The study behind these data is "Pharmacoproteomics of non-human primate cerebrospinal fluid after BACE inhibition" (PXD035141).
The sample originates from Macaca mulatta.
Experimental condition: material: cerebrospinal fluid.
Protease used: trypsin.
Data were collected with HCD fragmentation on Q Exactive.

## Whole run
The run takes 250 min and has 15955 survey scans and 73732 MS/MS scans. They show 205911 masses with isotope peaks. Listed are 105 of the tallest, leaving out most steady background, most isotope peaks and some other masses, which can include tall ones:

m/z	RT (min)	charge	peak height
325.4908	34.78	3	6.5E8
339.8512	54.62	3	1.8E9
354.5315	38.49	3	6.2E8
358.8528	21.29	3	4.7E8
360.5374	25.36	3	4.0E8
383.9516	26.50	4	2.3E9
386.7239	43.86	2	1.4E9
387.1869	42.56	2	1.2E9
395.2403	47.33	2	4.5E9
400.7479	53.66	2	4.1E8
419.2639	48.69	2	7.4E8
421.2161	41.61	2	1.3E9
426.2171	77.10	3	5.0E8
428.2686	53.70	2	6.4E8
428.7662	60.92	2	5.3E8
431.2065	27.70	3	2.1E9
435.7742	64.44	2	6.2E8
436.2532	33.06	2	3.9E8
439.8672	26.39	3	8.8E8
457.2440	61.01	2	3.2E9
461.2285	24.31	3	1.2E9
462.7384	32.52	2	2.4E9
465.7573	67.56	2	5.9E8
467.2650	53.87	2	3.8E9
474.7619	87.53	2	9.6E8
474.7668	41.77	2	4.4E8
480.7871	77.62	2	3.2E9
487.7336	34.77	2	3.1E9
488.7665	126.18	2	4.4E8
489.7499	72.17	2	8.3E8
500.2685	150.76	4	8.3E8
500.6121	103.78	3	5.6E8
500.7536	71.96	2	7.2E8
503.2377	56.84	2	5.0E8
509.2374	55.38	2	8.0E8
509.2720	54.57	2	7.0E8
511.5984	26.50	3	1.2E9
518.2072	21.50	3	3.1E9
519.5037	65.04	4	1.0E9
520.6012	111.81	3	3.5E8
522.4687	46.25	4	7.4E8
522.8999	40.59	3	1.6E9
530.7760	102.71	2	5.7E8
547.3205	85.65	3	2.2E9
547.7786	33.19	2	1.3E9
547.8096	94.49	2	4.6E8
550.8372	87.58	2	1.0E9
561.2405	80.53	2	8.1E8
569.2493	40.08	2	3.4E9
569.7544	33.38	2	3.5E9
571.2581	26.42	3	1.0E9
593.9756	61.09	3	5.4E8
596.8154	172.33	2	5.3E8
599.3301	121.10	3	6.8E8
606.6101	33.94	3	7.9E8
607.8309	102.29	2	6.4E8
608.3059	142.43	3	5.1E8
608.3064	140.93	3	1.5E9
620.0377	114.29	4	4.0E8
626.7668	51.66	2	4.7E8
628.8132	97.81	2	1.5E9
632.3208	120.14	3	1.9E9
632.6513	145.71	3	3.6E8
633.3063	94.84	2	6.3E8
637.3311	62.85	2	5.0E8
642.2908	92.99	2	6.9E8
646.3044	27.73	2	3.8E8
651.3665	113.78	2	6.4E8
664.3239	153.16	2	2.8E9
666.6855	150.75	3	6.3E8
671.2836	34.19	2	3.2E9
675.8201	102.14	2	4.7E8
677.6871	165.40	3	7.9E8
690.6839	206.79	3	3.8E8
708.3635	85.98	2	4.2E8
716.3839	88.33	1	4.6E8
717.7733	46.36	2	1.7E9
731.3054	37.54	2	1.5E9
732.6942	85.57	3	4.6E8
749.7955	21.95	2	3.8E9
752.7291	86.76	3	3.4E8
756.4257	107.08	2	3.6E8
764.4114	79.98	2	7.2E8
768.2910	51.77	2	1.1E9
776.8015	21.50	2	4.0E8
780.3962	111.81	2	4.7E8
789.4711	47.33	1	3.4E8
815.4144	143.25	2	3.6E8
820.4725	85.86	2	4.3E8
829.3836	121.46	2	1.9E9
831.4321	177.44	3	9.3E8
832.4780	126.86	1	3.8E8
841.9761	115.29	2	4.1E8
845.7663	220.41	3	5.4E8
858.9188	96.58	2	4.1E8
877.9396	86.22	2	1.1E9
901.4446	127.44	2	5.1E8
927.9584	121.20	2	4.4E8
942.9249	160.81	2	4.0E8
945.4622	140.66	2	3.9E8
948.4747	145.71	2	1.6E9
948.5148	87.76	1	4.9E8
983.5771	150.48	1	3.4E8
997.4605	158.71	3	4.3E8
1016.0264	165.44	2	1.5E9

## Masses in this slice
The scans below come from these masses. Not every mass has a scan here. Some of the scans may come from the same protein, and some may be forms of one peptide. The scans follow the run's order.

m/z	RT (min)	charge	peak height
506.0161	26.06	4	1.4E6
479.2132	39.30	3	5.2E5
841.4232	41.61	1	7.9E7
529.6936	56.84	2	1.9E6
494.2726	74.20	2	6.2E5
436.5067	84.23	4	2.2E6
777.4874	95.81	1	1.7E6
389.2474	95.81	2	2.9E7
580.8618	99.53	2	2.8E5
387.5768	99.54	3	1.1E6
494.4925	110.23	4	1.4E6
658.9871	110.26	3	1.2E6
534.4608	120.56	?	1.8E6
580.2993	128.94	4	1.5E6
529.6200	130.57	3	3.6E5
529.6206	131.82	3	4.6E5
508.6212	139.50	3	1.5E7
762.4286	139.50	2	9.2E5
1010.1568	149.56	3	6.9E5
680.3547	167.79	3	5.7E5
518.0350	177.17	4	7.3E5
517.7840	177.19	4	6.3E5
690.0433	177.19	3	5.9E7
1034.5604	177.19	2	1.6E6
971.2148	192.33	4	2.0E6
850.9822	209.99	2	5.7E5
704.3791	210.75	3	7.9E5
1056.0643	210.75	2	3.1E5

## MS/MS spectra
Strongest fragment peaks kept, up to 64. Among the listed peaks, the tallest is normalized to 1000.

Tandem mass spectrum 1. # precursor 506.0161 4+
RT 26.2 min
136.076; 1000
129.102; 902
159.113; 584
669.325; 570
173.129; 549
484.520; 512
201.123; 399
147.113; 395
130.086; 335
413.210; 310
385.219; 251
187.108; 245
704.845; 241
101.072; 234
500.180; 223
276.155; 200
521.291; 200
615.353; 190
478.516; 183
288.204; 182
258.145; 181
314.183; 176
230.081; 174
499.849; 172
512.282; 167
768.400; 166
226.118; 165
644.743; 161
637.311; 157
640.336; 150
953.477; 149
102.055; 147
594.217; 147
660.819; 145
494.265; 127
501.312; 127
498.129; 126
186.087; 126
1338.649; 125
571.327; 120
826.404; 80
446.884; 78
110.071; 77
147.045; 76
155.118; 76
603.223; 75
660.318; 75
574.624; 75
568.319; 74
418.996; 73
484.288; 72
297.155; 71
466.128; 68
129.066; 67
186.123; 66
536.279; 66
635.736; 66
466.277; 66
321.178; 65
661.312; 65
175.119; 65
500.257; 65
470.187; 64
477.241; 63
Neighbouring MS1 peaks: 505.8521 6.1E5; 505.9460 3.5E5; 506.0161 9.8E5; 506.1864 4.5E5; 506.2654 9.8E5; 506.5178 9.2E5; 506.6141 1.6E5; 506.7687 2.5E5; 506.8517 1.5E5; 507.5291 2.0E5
Ranked matches:
1. LSVANKAPGTEGQQQVHEK [99%]
Source protein: Protein lifeguard 2 (EGK_03626, G7N6X8)
Explained peaks:
immonium Q 101.07
immonium E 102.06
immonium H 110.07
y1-H2O 129.10
y1-NH3 130.09
y1 147.11
a2 173.13
b2 201.12
int. APG 226.12
y2-H2O 258.15
y2 276.16
int. ANK 314.18
int. ANKA 385.22
y3 413.21
y8++ 477.24
y4 512.28
y16+++ 574.62
y5 640.34
y12-H2O++ 660.32
y12-NH3++ 660.82
y12++ 669.33
y13++ 704.85
y6 768.40
y8 953.48

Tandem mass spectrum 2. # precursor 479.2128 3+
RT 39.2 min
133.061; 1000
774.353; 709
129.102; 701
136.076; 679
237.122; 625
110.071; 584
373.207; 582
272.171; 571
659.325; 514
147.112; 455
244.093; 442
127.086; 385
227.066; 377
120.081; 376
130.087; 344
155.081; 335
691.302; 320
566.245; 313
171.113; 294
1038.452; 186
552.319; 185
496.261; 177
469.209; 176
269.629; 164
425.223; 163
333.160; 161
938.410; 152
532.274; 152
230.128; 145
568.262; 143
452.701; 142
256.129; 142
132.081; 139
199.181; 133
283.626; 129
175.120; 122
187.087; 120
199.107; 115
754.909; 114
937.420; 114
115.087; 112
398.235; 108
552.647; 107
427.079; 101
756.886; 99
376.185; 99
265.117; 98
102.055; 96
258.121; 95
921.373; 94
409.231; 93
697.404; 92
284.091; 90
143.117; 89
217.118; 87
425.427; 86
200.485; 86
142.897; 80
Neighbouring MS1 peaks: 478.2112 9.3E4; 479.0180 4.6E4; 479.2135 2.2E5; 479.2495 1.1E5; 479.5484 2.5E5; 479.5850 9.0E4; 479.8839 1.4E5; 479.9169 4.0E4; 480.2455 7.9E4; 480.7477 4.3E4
Ranked matches:
1. DQGPTYDYSHPR [99%]
Source protein: Beta-1,4-galactosyltransferase (B4GALT3, F6WU79)
Explained peaks:
immonium H 110.07
immonium Y 136.08
y1 175.12
b2-NH3 227.07
b2 244.09
int. GPT 256.13
y2 272.17
b3-NH3 284.09
y3 409.23
y7++ 469.21
y4 496.26
y9++ 568.26
y5 659.33
y6 774.35
y7 937.42
y8 1038.45

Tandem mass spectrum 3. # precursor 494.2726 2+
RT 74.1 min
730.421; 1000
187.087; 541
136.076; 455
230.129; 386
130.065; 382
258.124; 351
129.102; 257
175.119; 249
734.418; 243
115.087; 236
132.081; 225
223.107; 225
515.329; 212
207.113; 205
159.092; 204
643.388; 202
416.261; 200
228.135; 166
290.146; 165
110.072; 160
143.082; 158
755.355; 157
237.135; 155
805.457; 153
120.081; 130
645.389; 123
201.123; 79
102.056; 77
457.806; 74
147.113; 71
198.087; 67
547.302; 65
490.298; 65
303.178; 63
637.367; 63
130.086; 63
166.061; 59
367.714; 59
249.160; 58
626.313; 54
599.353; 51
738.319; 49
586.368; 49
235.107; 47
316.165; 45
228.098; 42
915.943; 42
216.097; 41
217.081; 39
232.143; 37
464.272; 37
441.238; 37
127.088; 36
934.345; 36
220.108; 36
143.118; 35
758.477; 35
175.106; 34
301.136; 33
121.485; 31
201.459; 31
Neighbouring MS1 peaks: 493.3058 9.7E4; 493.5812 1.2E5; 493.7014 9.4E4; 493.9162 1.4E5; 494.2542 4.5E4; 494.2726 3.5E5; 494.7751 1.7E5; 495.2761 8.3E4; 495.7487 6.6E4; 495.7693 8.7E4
Ranked matches:
1. AWSGAVLAGR [99%]
Source protein: Ig-like domain-containing protein (EGK_11172, G7NP22)
Explained peaks:
immonium W 159.09
y1 175.12
int. SGA-H2O 198.09
int. SGA 216.10
int. GAV 228.14
a2 230.13
y2 232.14
b2 258.12
y3 303.18
y4 416.26
y5 515.33
y6 586.37
y7 643.39
y8 730.42

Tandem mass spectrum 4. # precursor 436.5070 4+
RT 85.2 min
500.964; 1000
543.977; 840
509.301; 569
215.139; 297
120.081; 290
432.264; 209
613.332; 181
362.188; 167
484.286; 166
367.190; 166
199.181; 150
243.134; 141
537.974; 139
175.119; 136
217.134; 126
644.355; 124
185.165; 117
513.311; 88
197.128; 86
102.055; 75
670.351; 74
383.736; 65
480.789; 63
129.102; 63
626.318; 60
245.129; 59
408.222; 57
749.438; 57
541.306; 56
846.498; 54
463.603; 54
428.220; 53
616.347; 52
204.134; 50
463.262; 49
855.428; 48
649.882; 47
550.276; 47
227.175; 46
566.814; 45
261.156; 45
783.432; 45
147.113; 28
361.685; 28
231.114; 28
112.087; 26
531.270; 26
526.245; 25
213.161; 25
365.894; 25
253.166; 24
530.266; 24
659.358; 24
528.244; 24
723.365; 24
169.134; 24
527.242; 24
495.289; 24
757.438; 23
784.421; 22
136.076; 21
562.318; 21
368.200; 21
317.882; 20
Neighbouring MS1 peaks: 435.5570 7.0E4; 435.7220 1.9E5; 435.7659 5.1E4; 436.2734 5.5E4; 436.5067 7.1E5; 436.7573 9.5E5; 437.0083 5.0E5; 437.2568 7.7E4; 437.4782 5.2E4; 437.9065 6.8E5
Ranked matches:
1. LELRVDGPPPRPQLR [99%]
Source protein: Ig-like domain-containing protein (EGK_11172, G7NP22)
Explained peaks:
immonium E 102.06
immonium R-NH3 112.09
y1 175.12
a2 215.14
b2 243.13
y6++ 383.74
y7++ 432.26
y12+++ 463.26
y8++ 480.79
int. LRVD 484.29
b4-NH3 495.29
y13+++ 500.96
y9++ 509.30
y4 513.31
y14+++ 543.98
y10++ 566.81
y11++ 616.35
y6-NH3 749.44
b7 783.43
y7-NH3 846.50

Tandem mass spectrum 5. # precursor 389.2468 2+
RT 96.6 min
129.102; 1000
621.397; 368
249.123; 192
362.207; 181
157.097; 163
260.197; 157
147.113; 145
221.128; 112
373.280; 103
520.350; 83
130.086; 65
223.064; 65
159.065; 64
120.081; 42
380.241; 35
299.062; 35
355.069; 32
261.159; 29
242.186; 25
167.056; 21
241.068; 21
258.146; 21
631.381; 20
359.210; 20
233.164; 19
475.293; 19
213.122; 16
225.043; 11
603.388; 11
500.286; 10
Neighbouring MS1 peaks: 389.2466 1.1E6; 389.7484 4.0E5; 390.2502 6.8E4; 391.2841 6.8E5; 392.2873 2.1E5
Ranked matches:
1. GVTFLLK [99%]
Source protein: Ig-like domain-containing protein (EGK_11172, G7NP22)
Explained peaks:
immonium F 120.08
a2 129.10
y1-NH3 130.09
y1 147.11
b2 157.10
int. TF-CO 221.13
int. FL-CO 233.16
y2-H2O 242.19
int. TF 249.12
b3 258.15
y2 260.20
int. FL 261.16
int. TFL 362.21
y3 373.28
parent-H2O++ 380.24
int. TFLL 475.29
b5-H2O 500.29
y4 520.35
y5-H2O 603.39
y5 621.40
b6 631.38

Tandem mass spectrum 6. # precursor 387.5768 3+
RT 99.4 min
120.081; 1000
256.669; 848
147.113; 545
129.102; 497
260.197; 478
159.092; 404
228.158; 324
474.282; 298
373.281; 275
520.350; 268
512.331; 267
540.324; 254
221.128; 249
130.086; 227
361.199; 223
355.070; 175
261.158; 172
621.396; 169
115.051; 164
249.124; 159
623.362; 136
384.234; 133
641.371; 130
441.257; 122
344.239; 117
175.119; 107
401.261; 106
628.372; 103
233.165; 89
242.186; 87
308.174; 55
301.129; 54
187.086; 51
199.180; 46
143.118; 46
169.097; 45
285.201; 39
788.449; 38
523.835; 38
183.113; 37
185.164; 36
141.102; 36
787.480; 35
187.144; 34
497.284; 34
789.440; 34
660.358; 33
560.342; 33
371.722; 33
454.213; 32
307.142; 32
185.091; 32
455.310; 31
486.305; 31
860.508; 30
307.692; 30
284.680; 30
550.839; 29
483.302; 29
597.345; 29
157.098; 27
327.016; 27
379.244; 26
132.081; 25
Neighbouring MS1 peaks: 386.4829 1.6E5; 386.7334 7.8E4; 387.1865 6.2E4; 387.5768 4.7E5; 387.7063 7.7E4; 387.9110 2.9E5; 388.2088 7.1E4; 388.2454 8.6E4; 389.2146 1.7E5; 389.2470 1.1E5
Relative to scan 5, this peptide measures about 383.23 Da heavier. The peaks in common include scan 5's y1, y2, y3, y4 and y5. Moved by the same mass: that scan's b2 to 540.32 (b6 here), b3 to 641.37 (b7 here).
Ranked matches:
1. GGLRGVTFLLK [99%]
Source protein: Ig-like domain-containing protein (EGK_11172, G7NP22)
Explained peaks:
b2 115.05
immonium F 120.08
y1-H2O 129.10
y1-NH3 130.09
y1 147.11
int. GV 157.10
y3++ 187.14
b5++ 221.13
int. FL-CO 233.17
y2-H2O 242.19
int. TF 249.12
y2 260.20
int. FL 261.16
y3 373.28
b4 384.23
b5 441.26
a6 512.33
y4 520.35
y9++ 523.84
b6 540.32
y5 621.40
b7-H2O 623.36
b7 641.37
b8 788.45

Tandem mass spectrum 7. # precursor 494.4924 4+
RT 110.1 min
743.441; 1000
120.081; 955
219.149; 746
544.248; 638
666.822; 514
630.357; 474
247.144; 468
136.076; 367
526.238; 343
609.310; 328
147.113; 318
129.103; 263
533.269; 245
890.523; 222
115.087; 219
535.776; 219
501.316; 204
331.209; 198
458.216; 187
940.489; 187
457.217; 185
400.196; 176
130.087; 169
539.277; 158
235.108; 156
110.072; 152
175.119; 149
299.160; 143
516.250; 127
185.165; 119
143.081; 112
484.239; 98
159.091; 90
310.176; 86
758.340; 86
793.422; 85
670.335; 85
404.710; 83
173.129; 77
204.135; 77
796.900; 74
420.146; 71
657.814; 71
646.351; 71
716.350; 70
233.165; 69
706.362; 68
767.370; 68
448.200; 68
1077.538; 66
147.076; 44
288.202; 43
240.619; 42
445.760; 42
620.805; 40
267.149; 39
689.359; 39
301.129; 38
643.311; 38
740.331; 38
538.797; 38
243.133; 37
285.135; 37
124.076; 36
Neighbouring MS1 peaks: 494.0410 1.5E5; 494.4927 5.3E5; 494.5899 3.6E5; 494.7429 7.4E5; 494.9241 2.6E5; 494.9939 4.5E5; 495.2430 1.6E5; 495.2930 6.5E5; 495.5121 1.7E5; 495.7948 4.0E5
Ranked matches:
1. RQDGSVDFFRPWSSYK [99%]
Source protein: Ficolin 3 (FCN3, A0A5F7ZYX8)
Explained peaks:
immonium F 120.08
y1-H2O 129.10
y1-NH3 130.09
immonium Y 136.08
y2-NH3++ 147.08
y1 147.11
immonium W 159.09
y2 310.18
b3 400.20
b4 457.22
y4 484.24
a5 516.25
b5-H2O 526.24
y8++ 535.78
b5 544.25
y9++ 609.31
b6 643.31
y10-H2O++ 657.81
y10++ 666.82
y11++ 716.35
b7-H2O 740.33
b7 758.34
y6 767.37
Probable second peptide in the scan: AAVYHFFISDGVR, charge 3, m/z 494.59; its peaks: b2 143.08, y1 175.12, y3 331.21, y5 533.27, y6 646.35, y7 793.42, y8 940.49

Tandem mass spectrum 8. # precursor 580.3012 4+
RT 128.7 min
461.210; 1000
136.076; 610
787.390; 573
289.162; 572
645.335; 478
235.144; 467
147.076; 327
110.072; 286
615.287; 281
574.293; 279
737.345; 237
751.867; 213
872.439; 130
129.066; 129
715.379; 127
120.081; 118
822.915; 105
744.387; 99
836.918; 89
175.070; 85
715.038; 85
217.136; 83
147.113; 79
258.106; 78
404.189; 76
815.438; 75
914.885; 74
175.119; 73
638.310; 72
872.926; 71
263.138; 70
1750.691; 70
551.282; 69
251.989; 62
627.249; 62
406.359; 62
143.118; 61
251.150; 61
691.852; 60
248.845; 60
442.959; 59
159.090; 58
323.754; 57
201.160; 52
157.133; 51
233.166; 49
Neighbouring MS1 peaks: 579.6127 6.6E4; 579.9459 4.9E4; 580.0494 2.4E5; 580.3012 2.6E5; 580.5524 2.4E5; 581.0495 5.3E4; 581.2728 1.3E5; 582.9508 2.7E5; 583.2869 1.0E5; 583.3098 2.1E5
Ranked matches:
1. SSTSPDRIFFHLNAVALGDGGR isolated at M+1 [90%]
Source protein: Ig-like domain-containing protein (EGK_11172, G7NP22)
Explained peaks:
immonium H 110.07
immonium F 120.08
a2 147.08
b2 175.07
y1 175.12
int. HL 251.15
b3-H2O 258.11
y3 289.16
y4 404.19
y5 461.21
y6 574.29
b11++ 638.31
y7 645.34
y20+++ 715.04
y20+++ isotope 715.38
y8 744.39
b13++ 751.87
b14++ 787.39
y9 815.44
b15++ 836.92
b16++ 872.44

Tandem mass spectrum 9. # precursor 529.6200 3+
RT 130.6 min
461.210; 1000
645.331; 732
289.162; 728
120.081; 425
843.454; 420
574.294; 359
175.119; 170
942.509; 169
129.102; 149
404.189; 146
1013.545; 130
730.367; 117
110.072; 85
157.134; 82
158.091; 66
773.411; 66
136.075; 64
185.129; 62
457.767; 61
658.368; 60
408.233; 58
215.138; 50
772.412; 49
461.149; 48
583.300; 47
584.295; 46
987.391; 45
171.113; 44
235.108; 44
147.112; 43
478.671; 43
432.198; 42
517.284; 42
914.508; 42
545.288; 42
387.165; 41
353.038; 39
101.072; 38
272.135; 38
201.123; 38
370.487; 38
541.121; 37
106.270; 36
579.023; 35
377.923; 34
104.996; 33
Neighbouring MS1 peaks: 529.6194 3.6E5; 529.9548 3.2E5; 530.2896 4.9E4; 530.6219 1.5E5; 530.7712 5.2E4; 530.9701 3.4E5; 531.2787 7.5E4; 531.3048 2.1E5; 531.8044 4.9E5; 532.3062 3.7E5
Ranked matches:
1. IFFHLNAVALGDGGR [99%]
Source protein: Ig-like domain-containing protein (EGK_11172, G7NP22)
Explained peaks:
immonium H 110.07
immonium F 120.08
int. AL-CO 157.13
y1-NH3 158.09
int. AV 171.11
y1 175.12
int. AL 185.13
y3-NH3 272.14
y3 289.16
y4-NH3 387.17
y4 404.19
b3 408.23
y5 461.21
b4 545.29
y6 574.29
y7 645.33
b5 658.37
b6 772.41
b7 843.45
b8 942.51
b9 1013.55

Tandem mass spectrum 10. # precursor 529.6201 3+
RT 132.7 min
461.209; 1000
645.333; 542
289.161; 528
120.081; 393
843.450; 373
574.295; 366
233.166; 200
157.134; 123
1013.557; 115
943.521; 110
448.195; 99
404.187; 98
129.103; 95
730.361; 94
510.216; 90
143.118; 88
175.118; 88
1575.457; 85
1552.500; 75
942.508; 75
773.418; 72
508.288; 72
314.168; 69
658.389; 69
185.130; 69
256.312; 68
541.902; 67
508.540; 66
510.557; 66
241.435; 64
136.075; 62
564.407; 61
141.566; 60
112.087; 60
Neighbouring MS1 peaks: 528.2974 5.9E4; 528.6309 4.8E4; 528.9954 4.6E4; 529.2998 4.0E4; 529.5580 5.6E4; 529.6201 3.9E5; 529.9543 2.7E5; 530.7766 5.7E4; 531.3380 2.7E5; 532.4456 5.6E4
The same precursor as scan 9, but 2 min later. Shared peaks include that scan's b8, b9, y1, y3, y4, y5, y6 and y7.
Ranked matches:
1. IFFHLNAVALGDGGR [99%]
Source protein: Ig-like domain-containing protein (EGK_11172, G7NP22)
Explained peaks:
immonium R-NH3 112.09
immonium F 120.08
int. AL-CO 157.13
y1 175.12
int. AL 185.13
a2 233.17
y3 289.16
y7-H2O++ 314.17
y4 404.19
y5 461.21
y6 574.30
y7 645.33
b7 843.45
b8 942.51
b9 1013.56

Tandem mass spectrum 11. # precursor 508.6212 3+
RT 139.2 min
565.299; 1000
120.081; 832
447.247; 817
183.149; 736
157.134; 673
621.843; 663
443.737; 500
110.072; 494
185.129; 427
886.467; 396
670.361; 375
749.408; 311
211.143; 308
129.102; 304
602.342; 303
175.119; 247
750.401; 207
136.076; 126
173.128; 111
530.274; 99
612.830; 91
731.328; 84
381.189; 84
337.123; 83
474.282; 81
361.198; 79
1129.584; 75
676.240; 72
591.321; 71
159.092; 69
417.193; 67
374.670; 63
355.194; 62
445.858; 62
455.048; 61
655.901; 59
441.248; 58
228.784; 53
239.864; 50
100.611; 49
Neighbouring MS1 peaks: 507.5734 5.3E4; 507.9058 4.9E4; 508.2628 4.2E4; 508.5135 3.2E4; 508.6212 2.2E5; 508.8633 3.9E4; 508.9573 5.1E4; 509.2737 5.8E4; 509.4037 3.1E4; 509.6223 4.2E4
Ranked matches:
1. LAPLSGVHFQLWR [99%]
Source protein: Ig-like domain-containing protein (EGK_11172, G7NP22)
Explained peaks:
immonium H 110.07
immonium F 120.08
a2 157.13
immonium W 159.09
y1 175.12
int. PL-CO 183.15
b2 185.13
int. PL 211.14
int. PLSG 355.19
y2 361.20
int. SGVH 381.19
y6++ 443.74
y11+++ 447.25
y3 474.28
y9++ 565.30
int. PLSGVH 591.32
y4 602.34
y10-H2O++ 612.83
y10++ 621.84
y11++ 670.36
y5 749.41
y6 886.47
y9 1129.58

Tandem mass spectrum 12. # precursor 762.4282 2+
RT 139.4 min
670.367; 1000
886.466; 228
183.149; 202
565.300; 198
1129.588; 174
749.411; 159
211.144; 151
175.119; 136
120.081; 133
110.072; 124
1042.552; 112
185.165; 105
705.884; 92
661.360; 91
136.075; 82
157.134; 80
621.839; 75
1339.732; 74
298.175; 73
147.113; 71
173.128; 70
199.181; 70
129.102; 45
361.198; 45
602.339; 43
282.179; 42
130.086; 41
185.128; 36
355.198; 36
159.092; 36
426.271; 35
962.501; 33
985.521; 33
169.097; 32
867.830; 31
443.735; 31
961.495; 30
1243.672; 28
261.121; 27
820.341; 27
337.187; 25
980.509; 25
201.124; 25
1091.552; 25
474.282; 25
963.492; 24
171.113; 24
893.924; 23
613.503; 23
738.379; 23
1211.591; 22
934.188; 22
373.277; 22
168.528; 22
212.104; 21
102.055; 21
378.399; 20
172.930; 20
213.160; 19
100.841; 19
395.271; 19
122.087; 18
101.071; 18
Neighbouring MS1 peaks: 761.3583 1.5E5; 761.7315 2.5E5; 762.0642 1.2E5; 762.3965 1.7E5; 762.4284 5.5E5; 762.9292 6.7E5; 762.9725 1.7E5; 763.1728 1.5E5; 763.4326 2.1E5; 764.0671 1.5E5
Same neutral mass as scan 11, at another charge and at about the same time. Recurring here: scan 11's y4, y5, y6, y6++, y9, y9++, y10++ and y11++.
Ranked matches:
1. LAPLSGVHFQLWR [99%]
Source protein: Ig-like domain-containing protein (EGK_11172, G7NP22)
Explained peaks:
immonium Q 101.07
immonium H 110.07
immonium F 120.08
a2 157.13
immonium W 159.09
int. AP 169.10
int. LS-CO 173.13
y1 175.12
int. PL-CO 183.15
b2 185.13
int. LS 201.12
int. PL 211.14
b3 282.18
int. PLS 298.18
int. PLSG 355.20
y2 361.20
y6++ 443.74
y3 474.28
y9++ 565.30
y4 602.34
y10++ 621.84
y11-H2O++ 661.36
y11++ 670.37
y12++ 705.88
y5 749.41
y6 886.47
y8 1042.55
y9 1129.59
y11 1339.73

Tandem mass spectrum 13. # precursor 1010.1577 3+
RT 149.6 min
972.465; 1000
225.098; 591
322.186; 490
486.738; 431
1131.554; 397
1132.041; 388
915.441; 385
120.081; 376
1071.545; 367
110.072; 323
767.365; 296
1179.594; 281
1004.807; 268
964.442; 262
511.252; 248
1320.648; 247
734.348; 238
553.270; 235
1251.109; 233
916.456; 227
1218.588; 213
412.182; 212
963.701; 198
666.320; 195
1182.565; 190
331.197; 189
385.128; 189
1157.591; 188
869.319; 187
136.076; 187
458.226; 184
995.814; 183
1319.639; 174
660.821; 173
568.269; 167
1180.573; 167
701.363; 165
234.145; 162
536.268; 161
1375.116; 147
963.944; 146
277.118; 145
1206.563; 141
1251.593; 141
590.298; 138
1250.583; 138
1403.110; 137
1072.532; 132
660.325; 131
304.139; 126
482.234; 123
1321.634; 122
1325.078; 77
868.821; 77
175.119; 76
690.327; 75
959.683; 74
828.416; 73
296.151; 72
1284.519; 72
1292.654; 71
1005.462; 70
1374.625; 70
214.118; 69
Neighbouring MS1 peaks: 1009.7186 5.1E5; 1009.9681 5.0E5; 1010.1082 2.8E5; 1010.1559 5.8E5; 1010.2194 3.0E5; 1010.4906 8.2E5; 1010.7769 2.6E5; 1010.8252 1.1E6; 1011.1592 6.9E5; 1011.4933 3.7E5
Ranked matches:
1. [+43.0058]-AVDTVHTPEAAANFELTFVGPQHAGSYR [75%]
2. another sequence or form [25%]
Source protein: Ig-like domain-containing protein (EGK_11172, G7NP22), if the peptide is right
Explained peaks:
immonium H 110.07
immonium F 120.08
immonium Y 136.08
y1 175.12
b2 214.12
int. FE 277.12
b4-H2O 412.18
y8++ 458.23
y4 482.23
y9++ 486.74
b5-H2O 511.25
y10++ 536.27
y5 553.27
b11++ 568.27
y12++ 660.33
b13++ 660.82
b6 666.32
y6 690.33
b14++ 734.35
b7 767.37
y8 915.44
y9 972.47
y10 1071.55
y21++ 1131.55
b12 1206.56
y11 1218.59
y23++ 1250.58
y12 1319.64
y12 isotope 1320.65

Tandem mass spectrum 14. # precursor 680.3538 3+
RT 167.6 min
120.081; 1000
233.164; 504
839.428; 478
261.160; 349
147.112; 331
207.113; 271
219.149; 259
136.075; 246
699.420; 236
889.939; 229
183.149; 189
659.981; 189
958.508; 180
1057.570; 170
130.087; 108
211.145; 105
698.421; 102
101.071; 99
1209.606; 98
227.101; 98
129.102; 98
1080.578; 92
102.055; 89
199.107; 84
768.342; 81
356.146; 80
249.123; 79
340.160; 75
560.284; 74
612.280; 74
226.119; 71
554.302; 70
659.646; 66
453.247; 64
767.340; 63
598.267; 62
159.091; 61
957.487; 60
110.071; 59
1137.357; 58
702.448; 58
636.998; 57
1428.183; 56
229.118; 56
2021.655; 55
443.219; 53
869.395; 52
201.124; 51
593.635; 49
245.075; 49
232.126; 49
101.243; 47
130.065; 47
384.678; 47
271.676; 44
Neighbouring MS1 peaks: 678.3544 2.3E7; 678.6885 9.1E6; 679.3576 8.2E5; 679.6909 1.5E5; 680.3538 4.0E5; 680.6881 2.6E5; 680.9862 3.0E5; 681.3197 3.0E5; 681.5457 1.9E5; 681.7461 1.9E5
Ranked matches:
1. IFTPEELEAEIGRYPFK [90%]
Source protein: Heat shock 70 kDa protein 13 (HSPA13, I0FIJ2)
Explained peaks:
immonium E 102.06
immonium F 120.08
y1-H2O 129.10
y1-NH3 130.09
immonium Y 136.08
y1 147.11
int. TP 199.11
int. PE 227.10
a2 233.16
int. FT 249.12
b2 261.16
int. PEE 356.15
y4 554.30
y15+++ 593.64
int. PEELE 598.27
y14++ 839.43
y15++ 889.94
y9 1080.58
y10 1209.61

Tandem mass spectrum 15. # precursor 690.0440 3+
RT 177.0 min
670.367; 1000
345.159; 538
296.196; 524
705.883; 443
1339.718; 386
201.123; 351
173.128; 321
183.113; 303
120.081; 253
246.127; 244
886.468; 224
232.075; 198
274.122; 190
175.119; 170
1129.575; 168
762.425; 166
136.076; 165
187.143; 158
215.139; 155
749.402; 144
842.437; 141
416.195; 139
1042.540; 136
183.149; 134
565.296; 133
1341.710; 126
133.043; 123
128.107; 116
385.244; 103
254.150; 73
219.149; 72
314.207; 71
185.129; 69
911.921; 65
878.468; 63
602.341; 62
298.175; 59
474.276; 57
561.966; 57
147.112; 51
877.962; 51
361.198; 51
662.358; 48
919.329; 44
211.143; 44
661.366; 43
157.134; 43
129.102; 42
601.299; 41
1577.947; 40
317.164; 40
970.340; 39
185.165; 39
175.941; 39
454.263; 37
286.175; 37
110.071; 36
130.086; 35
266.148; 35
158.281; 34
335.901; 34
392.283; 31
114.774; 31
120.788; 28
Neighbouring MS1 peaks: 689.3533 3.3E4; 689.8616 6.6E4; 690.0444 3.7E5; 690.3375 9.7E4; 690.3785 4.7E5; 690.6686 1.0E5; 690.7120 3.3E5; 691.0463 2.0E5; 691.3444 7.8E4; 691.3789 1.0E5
Compared with scan 12, this peptide measures about 544.27 Da heavier. The peaks in common include scan 12's y5, y6, y8, y9, y9++, y11, y11++ and y12++.
Ranked matches:
1. VTLAC[+57.0215]LAPLSGVHFQLWR [99%]
Source protein: Ig-like domain-containing protein (EGK_11172, G7NP22)
Explained peaks:
immonium H 110.07
immonium F 120.08
immonium C(cam) 133.04
int. LA-CO 157.13
a2 173.13
y1 175.12
b2-H2O 183.11
int. PL-CO 183.15
int. LA 185.13
int. TL-CO 187.14
b2 201.12
int. PL 211.14
int. TL 215.14
int. AC[+57.0215] 232.08
int. C[+57.0215]L-CO 246.13
int. C[+57.0215]L 274.12
int. TLA 286.18
b3-H2O 296.20
int. PLS 298.18
b3 314.21
int. LAC[+57.0215] 345.16
y2 361.20
b4 385.24
int. AC[+57.0215]LA 416.20
int. PLSGV 454.26
y3 474.28
y9++ 565.30
y4 602.34
y11-H2O++ 661.37
y11++ 670.37
y12++ 705.88
y5 749.40
y13++ 762.43
y14++ 842.44
y15++ 877.96
y15++ isotope 878.47
y6 886.47
y8 1042.54
y9 1129.58
y11 1339.72

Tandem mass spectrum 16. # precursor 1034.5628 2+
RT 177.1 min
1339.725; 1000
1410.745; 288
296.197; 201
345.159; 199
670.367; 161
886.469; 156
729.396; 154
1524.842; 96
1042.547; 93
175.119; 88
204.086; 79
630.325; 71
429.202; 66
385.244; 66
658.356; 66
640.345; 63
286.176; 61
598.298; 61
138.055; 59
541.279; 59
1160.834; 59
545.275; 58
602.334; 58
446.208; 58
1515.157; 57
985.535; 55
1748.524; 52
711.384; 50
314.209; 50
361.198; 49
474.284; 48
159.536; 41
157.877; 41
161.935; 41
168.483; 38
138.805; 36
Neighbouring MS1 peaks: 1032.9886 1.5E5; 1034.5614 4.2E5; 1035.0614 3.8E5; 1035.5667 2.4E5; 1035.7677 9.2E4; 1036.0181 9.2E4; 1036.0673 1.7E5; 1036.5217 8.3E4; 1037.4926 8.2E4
Same neutral mass as scan 15, in a different charge state and at about the same time. Shared peaks include scan 15's y1, y2, y3, y4, y6, y8, y11 and y11++.
Ranked matches:
1. VTLAC[+57.0215]LAPLSGVHFQLWR [99%]
Source protein: Ig-like domain-containing protein (EGK_11172, G7NP22)
Explained peaks:
y1 175.12
int. TLA 286.18
b3-H2O 296.20
b3 314.21
int. LAC[+57.0215] 345.16
y2 361.20
b4 385.24
int. TLAC[+57.0215] 446.21
y3 474.28
b5 545.28
y4 602.33
b6-H2O 640.35
b6 658.36
y11++ 670.37
b7-H2O 711.38
b7 729.40
y6 886.47
y7 985.54
y8 1042.55
y11 1339.73

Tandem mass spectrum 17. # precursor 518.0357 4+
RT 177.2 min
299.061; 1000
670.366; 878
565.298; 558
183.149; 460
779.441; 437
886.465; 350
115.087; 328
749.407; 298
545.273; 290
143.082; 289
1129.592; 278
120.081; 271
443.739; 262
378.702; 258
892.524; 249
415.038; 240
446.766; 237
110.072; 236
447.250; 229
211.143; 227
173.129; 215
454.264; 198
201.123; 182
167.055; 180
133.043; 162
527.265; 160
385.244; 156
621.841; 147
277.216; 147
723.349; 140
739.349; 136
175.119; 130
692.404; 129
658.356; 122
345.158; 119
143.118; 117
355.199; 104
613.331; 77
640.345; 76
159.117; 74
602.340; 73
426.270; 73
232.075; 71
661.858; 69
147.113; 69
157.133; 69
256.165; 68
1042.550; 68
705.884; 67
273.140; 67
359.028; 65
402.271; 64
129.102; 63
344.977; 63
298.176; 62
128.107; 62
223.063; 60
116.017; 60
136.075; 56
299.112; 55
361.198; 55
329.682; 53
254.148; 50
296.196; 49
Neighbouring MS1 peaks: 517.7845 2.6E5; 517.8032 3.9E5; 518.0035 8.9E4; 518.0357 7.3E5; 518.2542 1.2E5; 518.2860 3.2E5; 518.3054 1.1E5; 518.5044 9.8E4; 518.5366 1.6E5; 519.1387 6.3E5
Ranked matches:
1. VTLAC[+57.0215]LAPLSGVHFQLWR isolated at M+1 [99%]
Source protein: Ig-like domain-containing protein (EGK_11172, G7NP22)
Explained peaks:
immonium H 110.07
immonium F 120.08
immonium C(cam) 133.04
a2 173.13
y1 175.12
int. PL-CO 183.15
b2 201.12
int. PL 211.14
int. AC[+57.0215] 232.08
b3-H2O 296.20
int. PLS 298.18
int. LAC[+57.0215] 345.16
int. PLSG 355.20
y2 361.20
b4 385.24
y6++ 443.74
y11+++ 447.25
int. PLSGV 454.26
b5-H2O 527.27
b5 545.27
y9++ 565.30
y4 602.34
y10-NH3++ 613.33
y10++ 621.84
b6-H2O 640.35
b6 658.36
y11-NH3++ 661.86
y11++ 670.37
y12++ 705.88
y5 749.41
y6 886.47
y8 1042.55
y9 1129.59

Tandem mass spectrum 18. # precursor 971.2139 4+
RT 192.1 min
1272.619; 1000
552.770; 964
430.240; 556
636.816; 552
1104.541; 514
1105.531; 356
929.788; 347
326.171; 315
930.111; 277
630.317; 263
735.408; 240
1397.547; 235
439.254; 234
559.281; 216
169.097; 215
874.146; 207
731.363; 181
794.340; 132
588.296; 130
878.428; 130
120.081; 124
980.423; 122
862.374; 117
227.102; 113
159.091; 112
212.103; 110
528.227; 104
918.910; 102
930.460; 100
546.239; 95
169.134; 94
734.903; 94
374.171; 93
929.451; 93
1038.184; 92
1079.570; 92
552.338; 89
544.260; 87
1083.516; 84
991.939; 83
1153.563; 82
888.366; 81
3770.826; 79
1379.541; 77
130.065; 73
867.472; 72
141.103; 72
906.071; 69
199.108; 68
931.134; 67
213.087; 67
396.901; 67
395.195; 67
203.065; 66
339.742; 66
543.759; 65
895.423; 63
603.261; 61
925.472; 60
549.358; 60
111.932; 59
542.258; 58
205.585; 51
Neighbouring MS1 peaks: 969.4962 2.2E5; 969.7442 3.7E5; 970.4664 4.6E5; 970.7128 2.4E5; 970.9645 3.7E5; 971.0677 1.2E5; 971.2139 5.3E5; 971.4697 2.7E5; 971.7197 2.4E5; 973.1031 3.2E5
Ranked matches:
1. LHDNENAWSGDSAPVELILSDETLPAPEFTAEPASR isolated at M+3 [90%]
Source protein: Ig-like domain-containing protein (EGK_11172, G7NP22)
Explained peaks:
immonium F 120.08
int. AP-CO 141.10
immonium W 159.09
int. AP 169.10
int. PE-CO 199.11
int. DS 203.07
int. PE 227.10
int. PVE 326.17
int. PEF 374.17
int. PAPE 395.20
y4 430.24
int. PVEL 439.25
y5-NH3 542.26
y10-H2O++ 543.76
y10-NH3++ 544.26
int. PVELI 552.34
y10++ 552.77
y5 559.28
y11++ 588.30
y6 630.32
y12++ 636.82
y7 731.36
b7 794.34
y8 878.43
b8 980.42
y10 1104.54
y12 1272.62
b13-H2O 1379.54
b13 1397.55

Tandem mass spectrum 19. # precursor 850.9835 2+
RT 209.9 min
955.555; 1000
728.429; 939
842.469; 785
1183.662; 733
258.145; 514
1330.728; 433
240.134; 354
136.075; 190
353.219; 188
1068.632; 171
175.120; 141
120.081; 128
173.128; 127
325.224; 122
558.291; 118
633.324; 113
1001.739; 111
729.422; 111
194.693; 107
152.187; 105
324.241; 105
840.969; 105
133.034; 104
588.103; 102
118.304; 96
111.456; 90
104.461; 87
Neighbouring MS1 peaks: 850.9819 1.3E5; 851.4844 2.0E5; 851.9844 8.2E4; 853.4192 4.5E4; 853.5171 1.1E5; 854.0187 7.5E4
Ranked matches:
1. GLSLFDIINPEIITR [99%]
Source protein: Cholesteryl ester transfer protein (CETP, F6WSG1)
Explained peaks:
immonium F 120.08
y1 175.12
b3-H2O 240.13
b3 258.15
b4-H2O 353.22
b6 633.32
y6 728.43
y7 842.47
y8 955.56
y9 1068.63
y10 1183.66
y11 1330.73

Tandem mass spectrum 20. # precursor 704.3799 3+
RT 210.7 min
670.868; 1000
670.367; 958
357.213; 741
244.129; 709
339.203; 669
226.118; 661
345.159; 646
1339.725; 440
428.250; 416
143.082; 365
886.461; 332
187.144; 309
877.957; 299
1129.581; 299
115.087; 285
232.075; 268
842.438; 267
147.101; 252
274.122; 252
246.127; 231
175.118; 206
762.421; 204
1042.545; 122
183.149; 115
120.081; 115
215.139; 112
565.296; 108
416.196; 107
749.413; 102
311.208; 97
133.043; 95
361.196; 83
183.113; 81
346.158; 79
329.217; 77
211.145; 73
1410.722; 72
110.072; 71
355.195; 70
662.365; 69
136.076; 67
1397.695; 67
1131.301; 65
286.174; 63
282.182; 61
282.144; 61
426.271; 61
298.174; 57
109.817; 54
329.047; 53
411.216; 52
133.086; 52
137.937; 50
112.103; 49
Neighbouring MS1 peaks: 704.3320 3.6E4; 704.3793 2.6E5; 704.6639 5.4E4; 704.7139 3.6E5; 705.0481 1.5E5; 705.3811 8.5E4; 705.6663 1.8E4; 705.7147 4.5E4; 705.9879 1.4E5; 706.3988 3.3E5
Relative to scan 16, this peptide measures about 43.01 Da heavier. The peaks in common include that scan's y1, y2, y6, y8, y11 and y11++. Moved by the same mass: scan 16's b3 to 357.21, b4 to 428.25.
Ranked matches:
1. [+43.0058]-VTLAC[+57.0215]LAPLSGVHFQLWR [90%]
Source protein: Ig-like domain-containing protein (EGK_11172, G7NP22)
Explained peaks:
immonium H 110.07
a1 115.09
immonium F 120.08
immonium C(cam) 133.04
b1 143.08
y1 175.12
int. PL-CO 183.15
int. TL-CO 187.14
int. PL 211.15
int. TL 215.14
b2-H2O 226.12
int. AC[+57.0215] 232.08
b2 244.13
int. C[+57.0215]L-CO 246.13
int. C[+57.0215]L 274.12
int. LAP 282.18
int. TLA 286.17
int. PLS 298.17
a3 329.22
b3-H2O 339.20
int. LAC[+57.0215] 345.16
int. PLSG 355.20
b3 357.21
y2 361.20
int. AC[+57.0215]LA 416.20
b4 428.25
y9++ 565.30
y11++ 670.37
y11++ isotope 670.87
y5 749.41
y13++ 762.42
y14++ 842.44
y15++ 877.96
y6 886.46
y8 1042.55
y9 1129.58
y11 1339.73

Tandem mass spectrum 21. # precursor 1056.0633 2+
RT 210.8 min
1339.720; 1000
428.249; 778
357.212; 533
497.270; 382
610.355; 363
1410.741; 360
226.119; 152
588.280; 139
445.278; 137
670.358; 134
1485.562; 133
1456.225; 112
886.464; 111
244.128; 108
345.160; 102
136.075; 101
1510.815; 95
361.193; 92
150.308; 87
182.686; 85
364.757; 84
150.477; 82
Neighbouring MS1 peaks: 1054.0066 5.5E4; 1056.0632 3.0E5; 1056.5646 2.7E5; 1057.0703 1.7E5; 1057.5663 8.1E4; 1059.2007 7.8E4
Ranked matches:
1. [+43.0058]-VTLAC[+57.0215]LAPLSGVHFQLWR [40%]
2. another sequence or form [60%]
Source protein: Ig-like domain-containing protein (EGK_11172, G7NP22), if the peptide is right
Explained peaks:
b2-H2O 226.12
b2 244.13
int. LAC[+57.0215] 345.16
b3 357.21
y2 361.19
b4 428.25
b5 588.28
y11++ 670.36
y6 886.46
y11 1339.72
y12 1410.74

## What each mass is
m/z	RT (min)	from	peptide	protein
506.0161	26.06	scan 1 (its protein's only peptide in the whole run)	LSVANKAPGTEGQQQVHEK	Protein lifeguard 2 (G7N6X8) (rests on one peptide)
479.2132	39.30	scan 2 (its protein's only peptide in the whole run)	DQGPTYDYSHPR	B4GALT3 (rests on one peptide)
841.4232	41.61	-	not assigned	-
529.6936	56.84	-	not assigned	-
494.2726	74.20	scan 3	AWSGAVLAGR	Ig-like domain-containing protein (G7NP22)
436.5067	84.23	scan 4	LELRVDGPPPRPQLR	Ig-like domain-containing protein (G7NP22)
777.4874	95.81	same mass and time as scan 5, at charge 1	GVTFLLK	Ig-like domain-containing protein (G7NP22)
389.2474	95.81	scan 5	GVTFLLK	Ig-like domain-containing protein (G7NP22)
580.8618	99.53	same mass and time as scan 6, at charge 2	GGLRGVTFLLK	Ig-like domain-containing protein (G7NP22)
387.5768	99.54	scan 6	GGLRGVTFLLK	Ig-like domain-containing protein (G7NP22)
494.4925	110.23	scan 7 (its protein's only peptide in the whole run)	RQDGSVDFFRPWSSYK	FCN3 (rests on one peptide)
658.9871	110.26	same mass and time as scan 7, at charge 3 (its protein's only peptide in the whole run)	RQDGSVDFFRPWSSYK	FCN3 (rests on one peptide)
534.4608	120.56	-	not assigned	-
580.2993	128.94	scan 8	SSTSPDRIFFHLNAVALGDGGR isolated at M+1	Ig-like domain-containing protein (G7NP22)
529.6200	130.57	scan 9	IFFHLNAVALGDGGR	Ig-like domain-containing protein (G7NP22)
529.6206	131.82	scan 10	IFFHLNAVALGDGGR	Ig-like domain-containing protein (G7NP22)
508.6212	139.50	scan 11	LAPLSGVHFQLWR	Ig-like domain-containing protein (G7NP22)
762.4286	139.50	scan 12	LAPLSGVHFQLWR	Ig-like domain-containing protein (G7NP22)
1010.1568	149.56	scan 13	[+43.0058]-AVDTVHTPEAAANFELTFVGPQHAGSYR (uncertain)	Ig-like domain-containing protein (G7NP22), if the peptide is right
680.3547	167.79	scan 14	IFTPEELEAEIGRYPFK	HSPA13
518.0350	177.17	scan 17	VTLAC[+57.0215]LAPLSGVHFQLWR isolated at M+1	Ig-like domain-containing protein (G7NP22)
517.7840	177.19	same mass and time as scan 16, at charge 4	VTLAC[+57.0215]LAPLSGVHFQLWR	Ig-like domain-containing protein (G7NP22)
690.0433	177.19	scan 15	VTLAC[+57.0215]LAPLSGVHFQLWR	Ig-like domain-containing protein (G7NP22)
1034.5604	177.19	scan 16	VTLAC[+57.0215]LAPLSGVHFQLWR	Ig-like domain-containing protein (G7NP22)
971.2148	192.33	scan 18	LHDNENAWSGDSAPVELILSDETLPAPEFTAEPASR isolated at M+3	Ig-like domain-containing protein (G7NP22)
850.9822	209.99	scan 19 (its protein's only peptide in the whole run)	GLSLFDIINPEIITR	CETP (rests on one peptide)
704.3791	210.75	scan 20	[+43.0058]-VTLAC[+57.0215]LAPLSGVHFQLWR	Ig-like domain-containing protein (G7NP22)
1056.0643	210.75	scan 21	[+43.0058]-VTLAC[+57.0215]LAPLSGVHFQLWR (only a guess)	Ig-like domain-containing protein (G7NP22), if the peptide is right

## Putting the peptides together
- Scans 3, 4, 5, 6, 8, 9, 10, 11, 12, 15, 16, 17, 18 and 20: 9 peptides of Ig-like domain-containing protein (EGK_11172, G7NP22). These scans cover residues 141-151, 228-245, 255-276, 283-318, 397-411 and 413-422 of its 498 residues. Scans 13 and 21 may belong here too.